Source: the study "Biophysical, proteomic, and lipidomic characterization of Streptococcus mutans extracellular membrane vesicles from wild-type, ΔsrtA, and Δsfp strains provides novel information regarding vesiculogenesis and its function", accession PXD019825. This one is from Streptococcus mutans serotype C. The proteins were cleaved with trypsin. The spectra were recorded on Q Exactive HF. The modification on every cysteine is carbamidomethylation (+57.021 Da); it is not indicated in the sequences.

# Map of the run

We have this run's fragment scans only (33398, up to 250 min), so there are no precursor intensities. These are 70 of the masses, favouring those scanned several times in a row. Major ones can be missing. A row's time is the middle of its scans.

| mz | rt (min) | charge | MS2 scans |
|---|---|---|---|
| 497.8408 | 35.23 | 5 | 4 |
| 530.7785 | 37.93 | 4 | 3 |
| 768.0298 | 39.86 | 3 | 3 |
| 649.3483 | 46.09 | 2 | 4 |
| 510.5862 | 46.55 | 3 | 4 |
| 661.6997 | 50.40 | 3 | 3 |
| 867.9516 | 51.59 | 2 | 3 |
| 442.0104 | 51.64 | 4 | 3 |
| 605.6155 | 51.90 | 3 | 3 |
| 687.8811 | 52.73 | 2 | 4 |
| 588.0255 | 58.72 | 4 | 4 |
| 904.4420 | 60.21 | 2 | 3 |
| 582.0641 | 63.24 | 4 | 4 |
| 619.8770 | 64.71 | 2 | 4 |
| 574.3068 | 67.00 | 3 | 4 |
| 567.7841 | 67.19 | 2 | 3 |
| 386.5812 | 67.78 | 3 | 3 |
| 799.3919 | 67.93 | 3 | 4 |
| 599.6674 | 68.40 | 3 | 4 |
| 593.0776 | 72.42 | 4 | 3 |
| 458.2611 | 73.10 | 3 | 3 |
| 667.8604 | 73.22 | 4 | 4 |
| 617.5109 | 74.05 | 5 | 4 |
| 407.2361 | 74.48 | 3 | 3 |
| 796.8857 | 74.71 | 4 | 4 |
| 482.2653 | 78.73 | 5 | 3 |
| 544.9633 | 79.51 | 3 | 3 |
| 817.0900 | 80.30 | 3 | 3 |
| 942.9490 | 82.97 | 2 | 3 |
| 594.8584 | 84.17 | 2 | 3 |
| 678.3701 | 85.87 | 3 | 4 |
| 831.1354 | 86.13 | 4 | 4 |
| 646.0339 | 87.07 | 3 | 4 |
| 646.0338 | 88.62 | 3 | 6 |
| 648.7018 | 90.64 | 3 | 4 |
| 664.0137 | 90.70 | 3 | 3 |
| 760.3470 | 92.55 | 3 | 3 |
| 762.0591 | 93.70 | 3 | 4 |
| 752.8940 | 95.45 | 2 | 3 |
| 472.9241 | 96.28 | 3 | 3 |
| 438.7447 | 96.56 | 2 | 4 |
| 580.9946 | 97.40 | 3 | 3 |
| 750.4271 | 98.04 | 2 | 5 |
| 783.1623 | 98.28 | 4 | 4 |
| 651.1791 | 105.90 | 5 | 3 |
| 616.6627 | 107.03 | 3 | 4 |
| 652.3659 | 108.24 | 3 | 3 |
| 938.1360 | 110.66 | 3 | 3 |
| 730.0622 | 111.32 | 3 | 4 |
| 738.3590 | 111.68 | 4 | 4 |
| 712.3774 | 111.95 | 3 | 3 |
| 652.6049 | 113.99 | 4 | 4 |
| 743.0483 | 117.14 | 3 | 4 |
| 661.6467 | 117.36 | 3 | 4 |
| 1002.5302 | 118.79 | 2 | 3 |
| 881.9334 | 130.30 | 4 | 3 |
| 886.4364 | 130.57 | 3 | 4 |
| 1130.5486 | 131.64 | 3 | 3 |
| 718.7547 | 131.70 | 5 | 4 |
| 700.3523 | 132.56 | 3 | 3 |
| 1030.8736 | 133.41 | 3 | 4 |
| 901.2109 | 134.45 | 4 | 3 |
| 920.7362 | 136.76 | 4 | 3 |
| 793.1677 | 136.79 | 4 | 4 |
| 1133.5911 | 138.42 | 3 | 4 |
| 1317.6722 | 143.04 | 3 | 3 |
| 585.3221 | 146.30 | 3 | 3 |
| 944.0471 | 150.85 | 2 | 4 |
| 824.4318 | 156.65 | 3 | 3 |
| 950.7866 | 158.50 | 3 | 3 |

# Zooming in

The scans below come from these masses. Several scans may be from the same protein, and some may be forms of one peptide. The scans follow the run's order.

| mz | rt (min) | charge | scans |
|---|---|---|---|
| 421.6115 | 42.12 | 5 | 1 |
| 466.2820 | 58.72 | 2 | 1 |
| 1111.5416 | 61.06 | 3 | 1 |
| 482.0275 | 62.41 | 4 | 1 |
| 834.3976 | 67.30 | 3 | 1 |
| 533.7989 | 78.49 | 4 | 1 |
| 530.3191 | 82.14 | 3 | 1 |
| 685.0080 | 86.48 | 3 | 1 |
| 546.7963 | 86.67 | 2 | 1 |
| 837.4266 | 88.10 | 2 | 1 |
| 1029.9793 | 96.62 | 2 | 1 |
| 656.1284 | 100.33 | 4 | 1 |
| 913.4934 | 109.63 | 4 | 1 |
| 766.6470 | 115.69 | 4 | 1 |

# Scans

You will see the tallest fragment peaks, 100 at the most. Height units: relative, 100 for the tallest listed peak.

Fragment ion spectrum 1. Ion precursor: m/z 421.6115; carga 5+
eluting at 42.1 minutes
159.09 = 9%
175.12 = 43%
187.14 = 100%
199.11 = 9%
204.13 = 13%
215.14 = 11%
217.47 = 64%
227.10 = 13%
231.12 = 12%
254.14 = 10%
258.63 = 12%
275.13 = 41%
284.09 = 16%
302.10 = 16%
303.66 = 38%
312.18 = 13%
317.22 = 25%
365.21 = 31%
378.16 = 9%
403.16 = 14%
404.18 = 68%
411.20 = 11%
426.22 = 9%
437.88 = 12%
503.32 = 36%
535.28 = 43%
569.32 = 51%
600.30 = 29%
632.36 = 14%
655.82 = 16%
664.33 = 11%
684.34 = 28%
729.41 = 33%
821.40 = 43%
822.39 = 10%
First choice: no reliable match

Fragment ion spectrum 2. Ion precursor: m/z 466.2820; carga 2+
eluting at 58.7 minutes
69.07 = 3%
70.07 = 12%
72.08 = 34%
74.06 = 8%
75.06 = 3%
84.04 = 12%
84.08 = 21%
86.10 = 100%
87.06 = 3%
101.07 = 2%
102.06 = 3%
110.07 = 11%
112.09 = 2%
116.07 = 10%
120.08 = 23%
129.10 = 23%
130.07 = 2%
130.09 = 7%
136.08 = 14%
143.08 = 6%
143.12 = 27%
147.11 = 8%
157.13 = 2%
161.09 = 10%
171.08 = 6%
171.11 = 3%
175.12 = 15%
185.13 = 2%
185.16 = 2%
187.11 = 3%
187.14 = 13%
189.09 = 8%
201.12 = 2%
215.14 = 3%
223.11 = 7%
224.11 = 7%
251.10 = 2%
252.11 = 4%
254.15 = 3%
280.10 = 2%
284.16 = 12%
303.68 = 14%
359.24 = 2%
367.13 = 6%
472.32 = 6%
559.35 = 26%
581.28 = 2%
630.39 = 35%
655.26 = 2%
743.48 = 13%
First choice: STIASLLAR
Confidence: very high
From: Uncharacterized protein (SMU_1587c, Q8DT11)
Ions assigned: 74.06 (imm(T)) | 86.10 (imm(L/I)) | 112.09 (imm(R-NH3)) | 157.13 (int(IA-CO)) | 161.09 (a(2)+) | 171.08 (b(2)-H2O+) | 175.12 (y(1)+) | 185.13 (int(IA)) | 187.14 (int(TI-CO)) | 189.09 (b(2)+) | 201.12 (int(SL)) | 215.14 (int(TI)) | 284.16 (b(3)-H2O+) | 359.24 (y(3)+) | 472.32 (y(4)+) | 559.35 (y(5)+) | 630.39 (y(6)+) | 743.48 (y(7)+)

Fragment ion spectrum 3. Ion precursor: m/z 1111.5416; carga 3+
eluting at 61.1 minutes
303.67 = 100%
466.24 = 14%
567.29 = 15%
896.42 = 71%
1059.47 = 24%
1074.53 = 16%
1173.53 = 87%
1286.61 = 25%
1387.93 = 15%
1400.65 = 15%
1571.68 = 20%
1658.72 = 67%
First choice: LTSSQSAGKDVSNTIAISGNNINYSNQTGYAR as its M+1 isotope
Confidence: moderate
Other candidates: LTSSQSAGKDVSNTIAISGN[Deamidated]NINYSNQTGYAR (very low); LTSSQSAGKDVSN[Deamidated]TIAISGNNINYSNQTGYAR (very low)
The extra dalton could be deamidation or an isotope peak.
From: Wall-associated protein (wapA, P11000)
Ions assigned (top candidate): 466.24 (y(4)+) | 567.29 (y(5)+) | 896.42 (y(8)+) | 1059.47 (y(9)+) | 1074.53 (b(11)+) | 1173.53 (y(10)+) | 1286.61 (y(11)+) | 1400.65 (y(12)+) | 1658.72 (y(15)+)

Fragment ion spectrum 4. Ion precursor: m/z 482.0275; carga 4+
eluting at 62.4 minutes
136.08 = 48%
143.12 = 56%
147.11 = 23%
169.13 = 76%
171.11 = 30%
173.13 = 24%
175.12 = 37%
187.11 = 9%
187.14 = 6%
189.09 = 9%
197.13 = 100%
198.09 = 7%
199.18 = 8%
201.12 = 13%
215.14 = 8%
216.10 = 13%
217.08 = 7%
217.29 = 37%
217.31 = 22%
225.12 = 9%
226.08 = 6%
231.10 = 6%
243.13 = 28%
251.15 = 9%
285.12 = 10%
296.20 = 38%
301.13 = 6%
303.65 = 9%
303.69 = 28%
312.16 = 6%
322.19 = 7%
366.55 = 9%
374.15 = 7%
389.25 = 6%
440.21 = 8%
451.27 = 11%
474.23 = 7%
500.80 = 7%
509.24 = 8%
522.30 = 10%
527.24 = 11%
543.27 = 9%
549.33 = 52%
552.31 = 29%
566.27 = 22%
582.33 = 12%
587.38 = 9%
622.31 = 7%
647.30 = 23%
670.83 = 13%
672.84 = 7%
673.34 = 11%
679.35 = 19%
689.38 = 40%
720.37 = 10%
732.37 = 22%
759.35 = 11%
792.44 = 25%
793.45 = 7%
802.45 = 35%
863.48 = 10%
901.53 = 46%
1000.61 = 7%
First choice: ELSQSLGLPVVIHYNKK
Confidence: very high
From: ParB/RepB/Spo0J family partition protein (IGS65_007605, A0AAX1K1B7)
Ions assigned: 136.08 (imm(Y)) | 147.11 (y(1)+) | 215.14 (a(2)+) | 225.12 (b(2)-H2O+) | 243.13 (b(2)+) | 296.20 (int(PVV)) | 312.16 (b(3)-H2O+) | 366.55 (y(9)+++) | 389.25 (y(3)+) | 440.21 (b(4)-H2O+) | 451.27 (y(7)++) | 500.80 (y(8)++) | 527.24 (b(5)-H2O+) | 543.27 (int(HYNK)) | 549.33 (y(9)++) | 552.31 (y(4)+) | 689.38 (y(5)+) | 802.45 (y(6)+) | 901.53 (y(7)+) | 1000.61 (y(8)+)

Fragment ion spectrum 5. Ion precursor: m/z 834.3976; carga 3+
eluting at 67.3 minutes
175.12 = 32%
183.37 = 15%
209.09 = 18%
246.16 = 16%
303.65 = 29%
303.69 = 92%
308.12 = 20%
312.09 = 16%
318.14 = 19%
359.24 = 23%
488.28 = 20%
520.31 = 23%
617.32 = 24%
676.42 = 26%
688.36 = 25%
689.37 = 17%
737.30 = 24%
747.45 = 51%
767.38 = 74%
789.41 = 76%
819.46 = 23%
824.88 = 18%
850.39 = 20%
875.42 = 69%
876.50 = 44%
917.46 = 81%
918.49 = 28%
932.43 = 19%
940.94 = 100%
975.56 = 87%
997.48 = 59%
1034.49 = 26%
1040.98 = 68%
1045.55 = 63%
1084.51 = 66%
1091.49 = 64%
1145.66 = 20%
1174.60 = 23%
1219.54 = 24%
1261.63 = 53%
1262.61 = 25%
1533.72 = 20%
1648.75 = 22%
First choice: LGYSSLMTDGSQSEKQTAEEIAR
Confidence: very high
From: Uncharacterized protein (SMU_1587c, Q8DT11)
Ions assigned: 175.12 (y(1)+) | 246.16 (y(2)+) | 308.12 (int(GYS)) | 359.24 (y(3)+) | 488.28 (y(4)+) | 617.32 (y(5)+) | 688.36 (y(6)+) | 767.38 (y(14)++) | 789.41 (y(7)+) | 824.88 (y(15)++) | 875.42 (y(16)++) | 917.46 (y(8)+) | 932.43 (y(17)-NH3++) | 940.94 (y(17)++) | 997.48 (y(18)++) | 1040.98 (y(19)++) | 1045.55 (y(9)+) | 1084.51 (y(20)++) | 1174.60 (y(10)+) | 1261.63 (y(11)+) | 1533.72 (y(14)+) | 1648.75 (y(15)+)

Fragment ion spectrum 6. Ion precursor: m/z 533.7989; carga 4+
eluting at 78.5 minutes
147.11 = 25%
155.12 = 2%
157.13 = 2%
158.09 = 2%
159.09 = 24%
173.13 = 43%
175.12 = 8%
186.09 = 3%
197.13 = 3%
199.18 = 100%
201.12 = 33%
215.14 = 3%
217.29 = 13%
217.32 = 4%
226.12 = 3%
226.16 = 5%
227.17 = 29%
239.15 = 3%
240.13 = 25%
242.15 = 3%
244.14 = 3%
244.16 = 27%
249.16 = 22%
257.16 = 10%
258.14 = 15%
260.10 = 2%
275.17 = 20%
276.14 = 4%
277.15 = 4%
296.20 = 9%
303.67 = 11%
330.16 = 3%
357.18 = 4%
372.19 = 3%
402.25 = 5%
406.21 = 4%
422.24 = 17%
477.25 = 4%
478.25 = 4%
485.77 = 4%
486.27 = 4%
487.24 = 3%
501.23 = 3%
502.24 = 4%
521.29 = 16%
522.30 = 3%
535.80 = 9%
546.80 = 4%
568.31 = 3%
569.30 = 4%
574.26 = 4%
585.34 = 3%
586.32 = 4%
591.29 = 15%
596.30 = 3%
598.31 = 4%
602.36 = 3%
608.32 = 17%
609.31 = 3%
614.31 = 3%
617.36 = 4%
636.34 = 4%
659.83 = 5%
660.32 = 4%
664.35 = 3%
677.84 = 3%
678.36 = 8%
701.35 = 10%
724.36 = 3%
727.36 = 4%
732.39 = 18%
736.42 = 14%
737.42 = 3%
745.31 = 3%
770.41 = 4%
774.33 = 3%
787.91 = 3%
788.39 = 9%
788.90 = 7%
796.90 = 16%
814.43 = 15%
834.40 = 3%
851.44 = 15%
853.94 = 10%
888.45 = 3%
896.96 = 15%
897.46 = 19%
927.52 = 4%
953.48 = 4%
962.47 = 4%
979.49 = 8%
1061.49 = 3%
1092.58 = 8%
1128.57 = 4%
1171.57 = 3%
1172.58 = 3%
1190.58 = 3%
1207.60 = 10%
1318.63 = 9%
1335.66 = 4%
First choice: LLLSIEKQDLQDKWFQK
Confidence: very high
From: ParB/RepB/Spo0J family partition protein (IGS65_007605, A0AAX1K1B7)
Ions assigned: 147.11 (y(1)+) | 159.09 (imm(W)) | 173.13 (int(LS-CO)) | 199.18 (a(2)+) | 201.12 (int(LS)) | 227.17 (b(2)+) | 242.15 (int(LQ)) | 257.16 (y(2)-H2O+) | 258.14 (y(2)-NH3+) | 275.17 (y(2)+) | 276.14 (int(FQ)) | 330.16 (int(SIE)) | 357.18 (int(QDL)) | 372.19 (int(KQD)) | 422.24 (y(3)+) | 501.23 (int(EKQD)) | 546.80 (y(8)++) | 569.30 (y(13)+++) | 591.29 (y(4)-NH3+) | 598.31 (y(14)+++) | 608.32 (y(4)+) | 659.83 (y(10)-NH3++) | 732.39 (y(11)++) | 736.42 (y(5)+) | 787.91 (y(12)-H2O++) | 788.39 (y(12)-NH3++) | 796.90 (y(12)++) | 834.40 (y(6)-NH3+) | 851.44 (y(6)+) | 888.45 (y(14)-NH3++) | 896.96 (y(14)++) | 897.46 (y(14)++ iso1) | 962.47 (y(7)-NH3+) | 979.49 (y(7)+) | 1092.58 (y(8)+) | 1190.58 (y(9)-NH3+) | 1207.60 (y(9)+) | 1318.63 (y(10)-NH3+) | 1335.66 (y(10)+)

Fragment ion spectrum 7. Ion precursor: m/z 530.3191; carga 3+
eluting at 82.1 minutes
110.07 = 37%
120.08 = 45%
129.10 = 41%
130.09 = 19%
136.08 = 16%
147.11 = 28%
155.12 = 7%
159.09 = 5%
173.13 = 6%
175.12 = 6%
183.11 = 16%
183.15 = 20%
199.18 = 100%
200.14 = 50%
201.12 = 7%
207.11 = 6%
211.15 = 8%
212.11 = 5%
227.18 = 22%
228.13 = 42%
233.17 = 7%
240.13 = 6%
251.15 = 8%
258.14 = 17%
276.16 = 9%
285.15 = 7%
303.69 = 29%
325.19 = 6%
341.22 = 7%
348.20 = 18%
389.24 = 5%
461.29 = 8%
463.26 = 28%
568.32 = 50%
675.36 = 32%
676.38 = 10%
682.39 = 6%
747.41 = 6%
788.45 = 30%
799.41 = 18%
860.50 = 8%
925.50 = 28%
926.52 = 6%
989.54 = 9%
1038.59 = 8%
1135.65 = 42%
First choice: LLNLPLHISQALEK
Confidence: very high
From: ParB/RepB/Spo0J family partition protein (IGS65_007605, A0AAX1K1B7)
Ions assigned: 110.07 (imm(H)) | 129.10 (y(1)-H2O+) | 130.09 (y(1)-NH3+) | 147.11 (y(1)+) | 173.13 (int(IS-CO)) | 183.11 (int(IS-H2O)) | 183.15 (int(LP-CO)) | 199.18 (a(2)+) | 200.14 (int(LN-CO)) | 201.12 (int(IS)) | 211.15 (int(LP)) | 227.18 (b(2)+) | 228.13 (int(LN)) | 251.15 (int(LH)) | 258.14 (y(2)-H2O+) | 276.16 (y(2)+) | 325.19 (int(NLP)) | 341.22 (b(3)+) | 348.20 (int(PLH)) | 389.24 (y(3)+) | 461.29 (int(LPLH)) | 463.26 (y(8)++) | 568.32 (y(10)++) | 675.36 (y(6)+) | 676.38 (int(PLHISQ)) | 788.45 (y(7)+) | 925.50 (y(8)+) | 1038.59 (y(9)+) | 1135.65 (y(10)+)

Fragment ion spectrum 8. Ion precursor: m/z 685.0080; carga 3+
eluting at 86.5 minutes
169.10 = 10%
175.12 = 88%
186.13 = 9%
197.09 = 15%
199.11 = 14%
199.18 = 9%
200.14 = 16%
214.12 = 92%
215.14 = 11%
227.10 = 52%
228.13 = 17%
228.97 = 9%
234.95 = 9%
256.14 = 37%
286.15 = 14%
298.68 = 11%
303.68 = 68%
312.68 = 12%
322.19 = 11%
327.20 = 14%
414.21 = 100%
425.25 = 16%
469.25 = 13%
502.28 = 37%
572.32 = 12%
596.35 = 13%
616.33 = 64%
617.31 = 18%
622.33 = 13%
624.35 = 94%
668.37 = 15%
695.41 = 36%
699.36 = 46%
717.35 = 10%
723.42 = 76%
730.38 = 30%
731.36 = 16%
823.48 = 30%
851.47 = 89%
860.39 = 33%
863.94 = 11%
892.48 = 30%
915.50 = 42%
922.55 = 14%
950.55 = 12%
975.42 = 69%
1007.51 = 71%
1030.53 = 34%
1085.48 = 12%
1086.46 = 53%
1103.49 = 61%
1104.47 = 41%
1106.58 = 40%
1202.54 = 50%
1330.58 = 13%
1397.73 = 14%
First choice: REQPLVQVQDEDFFFR
Confidence: moderate
Ions assigned: 175.12 (y(1)+) | 200.14 (int(VQ-CO)) | 228.13 (int(VQ)) | 256.14 (b(4)++) | 286.15 (b(2)+) | 312.68 (b(5)++) | 322.19 (y(2)+) | 327.20 (int(VQV)) | 414.21 (b(3)+) | 469.25 (y(3)+) | 596.35 (a(5)+) | 616.33 (y(4)+) | 624.35 (b(5)+) | 723.42 (b(6)+) | 731.36 (y(5)+) | 823.48 (a(7)+) | 851.47 (b(7)+) | 860.39 (y(6)+) | 922.55 (a(8)+) | 950.55 (b(8)+) | 975.42 (y(7)+) | 1085.48 (y(8)-H2O+) | 1086.46 (y(8)-NH3+) | 1103.49 (y(8)+) | 1202.54 (y(9)+)

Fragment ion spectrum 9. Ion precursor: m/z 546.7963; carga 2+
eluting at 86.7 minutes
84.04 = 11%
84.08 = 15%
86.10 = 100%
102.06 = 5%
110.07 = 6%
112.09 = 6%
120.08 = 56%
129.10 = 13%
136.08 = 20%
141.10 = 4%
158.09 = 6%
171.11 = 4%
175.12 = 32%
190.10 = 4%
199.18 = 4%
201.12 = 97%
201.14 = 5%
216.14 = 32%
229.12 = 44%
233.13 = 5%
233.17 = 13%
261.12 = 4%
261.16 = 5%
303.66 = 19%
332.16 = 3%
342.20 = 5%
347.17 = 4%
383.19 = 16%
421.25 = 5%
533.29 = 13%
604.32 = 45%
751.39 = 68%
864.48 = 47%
First choice: DILFAQMVR
Confidence: very high
From: Uncharacterized protein (SMU_1587c, Q8DT11)
Ions assigned: 84.04 (imm(Q-NH3)) | 86.10 (imm(L/I)) | 112.09 (imm(R-NH3)) | 120.08 (imm(F)) | 158.09 (y(1)-NH3+) | 175.12 (y(1)+) | 201.12 (a(2)+) | 229.12 (b(2)+) | 233.17 (int(LF-CO)) | 261.16 (int(LF)) | 342.20 (b(3)+) | 347.17 (int(FAQ)) | 533.29 (y(4)+) | 604.32 (y(5)+) | 751.39 (y(6)+) | 864.48 (y(7)+)

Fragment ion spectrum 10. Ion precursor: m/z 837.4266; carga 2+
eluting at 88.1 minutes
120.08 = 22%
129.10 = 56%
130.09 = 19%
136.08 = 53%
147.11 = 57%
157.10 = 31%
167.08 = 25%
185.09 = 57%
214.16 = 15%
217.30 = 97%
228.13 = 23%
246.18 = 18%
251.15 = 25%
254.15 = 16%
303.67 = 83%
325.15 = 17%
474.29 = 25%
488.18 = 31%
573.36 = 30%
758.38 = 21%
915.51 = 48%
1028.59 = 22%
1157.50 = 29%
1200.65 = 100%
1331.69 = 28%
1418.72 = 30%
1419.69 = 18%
First choice: ASPSMGDINLDVDIVK
Confidence: very high
From: Indole-3-glycerol phosphate synthase (trpC, Q8DVF5)
Ions assigned: 129.10 (y(1)-H2O+) | 130.09 (y(1)-NH3+) | 147.11 (y(1)+) | 157.10 (int(SP-CO)) | 167.08 (int(SP-H2O)) | 185.09 (int(SP)) | 228.13 (a(3)+) | 246.18 (y(2)+) | 325.15 (b(4)-H2O+) | 474.29 (y(4)+) | 488.18 (int(PSMGD)) | 573.36 (y(5)+) | 758.38 (y(14)++) | 915.51 (y(8)+) | 1028.59 (y(9)+) | 1200.65 (y(11)+) | 1331.69 (y(12)+) | 1418.72 (y(13)+)

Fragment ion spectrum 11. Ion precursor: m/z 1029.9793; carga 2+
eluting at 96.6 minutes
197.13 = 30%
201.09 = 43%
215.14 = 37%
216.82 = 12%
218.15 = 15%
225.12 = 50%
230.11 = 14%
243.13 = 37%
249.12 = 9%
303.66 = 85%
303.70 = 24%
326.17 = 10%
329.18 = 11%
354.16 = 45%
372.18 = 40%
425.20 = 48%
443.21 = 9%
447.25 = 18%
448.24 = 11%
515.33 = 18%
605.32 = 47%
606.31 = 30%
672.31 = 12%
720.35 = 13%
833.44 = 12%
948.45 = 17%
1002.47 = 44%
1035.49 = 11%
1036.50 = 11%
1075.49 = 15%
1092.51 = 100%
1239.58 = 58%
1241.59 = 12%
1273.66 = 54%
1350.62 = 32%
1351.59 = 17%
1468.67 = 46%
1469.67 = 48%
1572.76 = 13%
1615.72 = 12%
First choice: not identified
Part of the spectrum fits: ELEAFTQFGSDLDSATQAK [z=2] - 218.15 (y(2)+) | 243.13 (b(2)+) | 372.18 (b(3)+) | 443.21 (b(4)+) | 447.25 (y(4)+) | 605.32 (y(6)+) | 833.44 (y(8)+) | 1092.51 (y(11)+) | 1239.58 (y(12)+)

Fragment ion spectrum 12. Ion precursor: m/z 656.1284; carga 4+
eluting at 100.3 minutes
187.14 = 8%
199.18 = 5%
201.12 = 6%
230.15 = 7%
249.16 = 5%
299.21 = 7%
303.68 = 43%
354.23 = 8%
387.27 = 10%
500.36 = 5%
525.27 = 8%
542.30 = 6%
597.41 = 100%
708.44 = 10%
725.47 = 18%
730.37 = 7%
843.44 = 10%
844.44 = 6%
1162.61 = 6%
First choice: TKELEELAQSIKENGLIQPIIVR
Confidence: high
From: ParB/RepB/Spo0J family partition protein (IGS65_007605, A0AAX1K1B7)
Ions assigned: 201.12 (int(SI)) | 230.15 (b(2)+) | 299.21 (y(5)++) | 387.27 (y(3)+) | 500.36 (y(4)+) | 597.41 (y(5)+) | 708.44 (y(6)-NH3+) | 725.47 (y(6)+) | 730.37 (b(6)+) | 843.44 (b(7)+)

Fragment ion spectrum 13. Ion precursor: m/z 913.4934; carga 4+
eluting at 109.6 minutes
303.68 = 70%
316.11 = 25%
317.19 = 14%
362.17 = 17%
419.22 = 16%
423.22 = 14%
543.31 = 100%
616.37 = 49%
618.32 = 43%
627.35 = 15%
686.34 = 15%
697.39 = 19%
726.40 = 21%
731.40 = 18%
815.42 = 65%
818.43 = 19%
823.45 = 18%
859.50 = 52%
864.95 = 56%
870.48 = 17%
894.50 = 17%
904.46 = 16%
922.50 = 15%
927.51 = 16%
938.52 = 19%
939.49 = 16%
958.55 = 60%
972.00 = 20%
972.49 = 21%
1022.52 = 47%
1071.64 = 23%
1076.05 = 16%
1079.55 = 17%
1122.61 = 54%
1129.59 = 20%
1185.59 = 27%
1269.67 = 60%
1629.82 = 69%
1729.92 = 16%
First choice: VLINNKQGAIDNLTLTDVVGEDQEIVKDSLVAAR
Confidence: high
From: Wall-associated protein (wapA, P11000)
Ions assigned: 317.19 (y(3)+) | 616.37 (y(6)+) | 697.39 (b(13)++) | 731.40 (y(7)+) | 815.42 (y(15)++) | 859.50 (y(8)+) | 864.95 (y(16)++) | 938.52 (b(9)+) | 958.55 (y(9)+) | 972.00 (y(18)++) | 1022.52 (y(19)++) | 1071.64 (y(10)+) | 1129.59 (y(21)++) | 1629.82 (y(15)+) | 1729.92 (b(33)-H2O++)

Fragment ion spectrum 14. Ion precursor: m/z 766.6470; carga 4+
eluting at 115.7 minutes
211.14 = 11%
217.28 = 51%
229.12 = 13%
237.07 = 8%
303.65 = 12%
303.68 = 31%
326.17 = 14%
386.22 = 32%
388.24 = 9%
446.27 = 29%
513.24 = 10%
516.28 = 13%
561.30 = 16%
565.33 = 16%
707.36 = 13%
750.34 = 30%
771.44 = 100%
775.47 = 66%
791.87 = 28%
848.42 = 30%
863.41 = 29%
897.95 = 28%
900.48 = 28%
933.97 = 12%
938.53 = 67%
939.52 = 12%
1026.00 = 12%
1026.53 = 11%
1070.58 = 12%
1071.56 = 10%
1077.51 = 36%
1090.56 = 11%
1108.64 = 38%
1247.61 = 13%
First choice: GFFGSKPFSQTNHFLVAQGLEPIDWLK
Confidence: high
From: Uracil-DNA glycosylase (ung, Q8DTV8)
Ions assigned: 326.17 (int(PID)) | 386.22 (y(6)++) | 446.27 (y(3)+) | 561.30 (y(4)+) | 771.44 (y(6)+) | 791.87 (b(14)++) | 848.42 (b(15)++) | 897.95 (b(16)++) | 900.48 (y(7)+) | 1026.00 (b(19)++) | 1070.58 (y(9)+)

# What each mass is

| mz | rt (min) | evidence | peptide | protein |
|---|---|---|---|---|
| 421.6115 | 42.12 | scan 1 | unlabelled | - |
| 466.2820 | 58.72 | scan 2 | STIASLLAR | Uncharacterized protein (Q8DT11) |
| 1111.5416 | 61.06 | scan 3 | LTSSQSAGKDVSNTIAISGNNINYSNQTGYAR as its M+1 isotope (uncertain) | wapA |
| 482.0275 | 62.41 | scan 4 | ELSQSLGLPVVIHYNKK | ParB/RepB/Spo0J family partition protein (A0AAX1K1B7) |
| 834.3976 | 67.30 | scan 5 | LGYSSLMTDGSQSEKQTAEEIAR | Uncharacterized protein (Q8DT11) |
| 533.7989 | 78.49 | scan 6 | LLLSIEKQDLQDKWFQK | ParB/RepB/Spo0J family partition protein (A0AAX1K1B7) |
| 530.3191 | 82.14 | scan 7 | LLNLPLHISQALEK | ParB/RepB/Spo0J family partition protein (A0AAX1K1B7) |
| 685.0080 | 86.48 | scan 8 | REQPLVQVQDEDFFFR (uncertain) | - |
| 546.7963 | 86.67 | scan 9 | DILFAQMVR | Uncharacterized protein (Q8DT11) |
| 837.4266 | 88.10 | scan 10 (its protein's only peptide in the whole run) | ASPSMGDINLDVDIVK | trpC (rests on one peptide) |
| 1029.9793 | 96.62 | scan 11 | unlabelled | - |
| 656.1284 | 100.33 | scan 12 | TKELEELAQSIKENGLIQPIIVR | ParB/RepB/Spo0J family partition protein (A0AAX1K1B7) |
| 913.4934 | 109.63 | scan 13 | VLINNKQGAIDNLTLTDVVGEDQEIVKDSLVAAR | wapA |
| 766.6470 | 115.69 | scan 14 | GFFGSKPFSQTNHFLVAQGLEPIDWLK | ung |

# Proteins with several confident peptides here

- Scans 2, 5 and 9: 3 peptides of Uncharacterized protein (SMU_1587c, Q8DT11). These scans cover residues 15-23, 159-167 and 173-195 of its 212 residues.
- Scans 3 and 13: 2 peptides of Wall-associated protein (wapA, P11000). These scans cover residues 200-233 and 294-325 of its 453 residues.
- Scans 4, 6, 7 and 12: 4 peptides of ParB/RepB/Spo0J family partition protein (IGS65_007605, A0AAX1K1B7). These scans cover residues 27-49, 142-155, 165-181 and 218-234 of its 257 residues.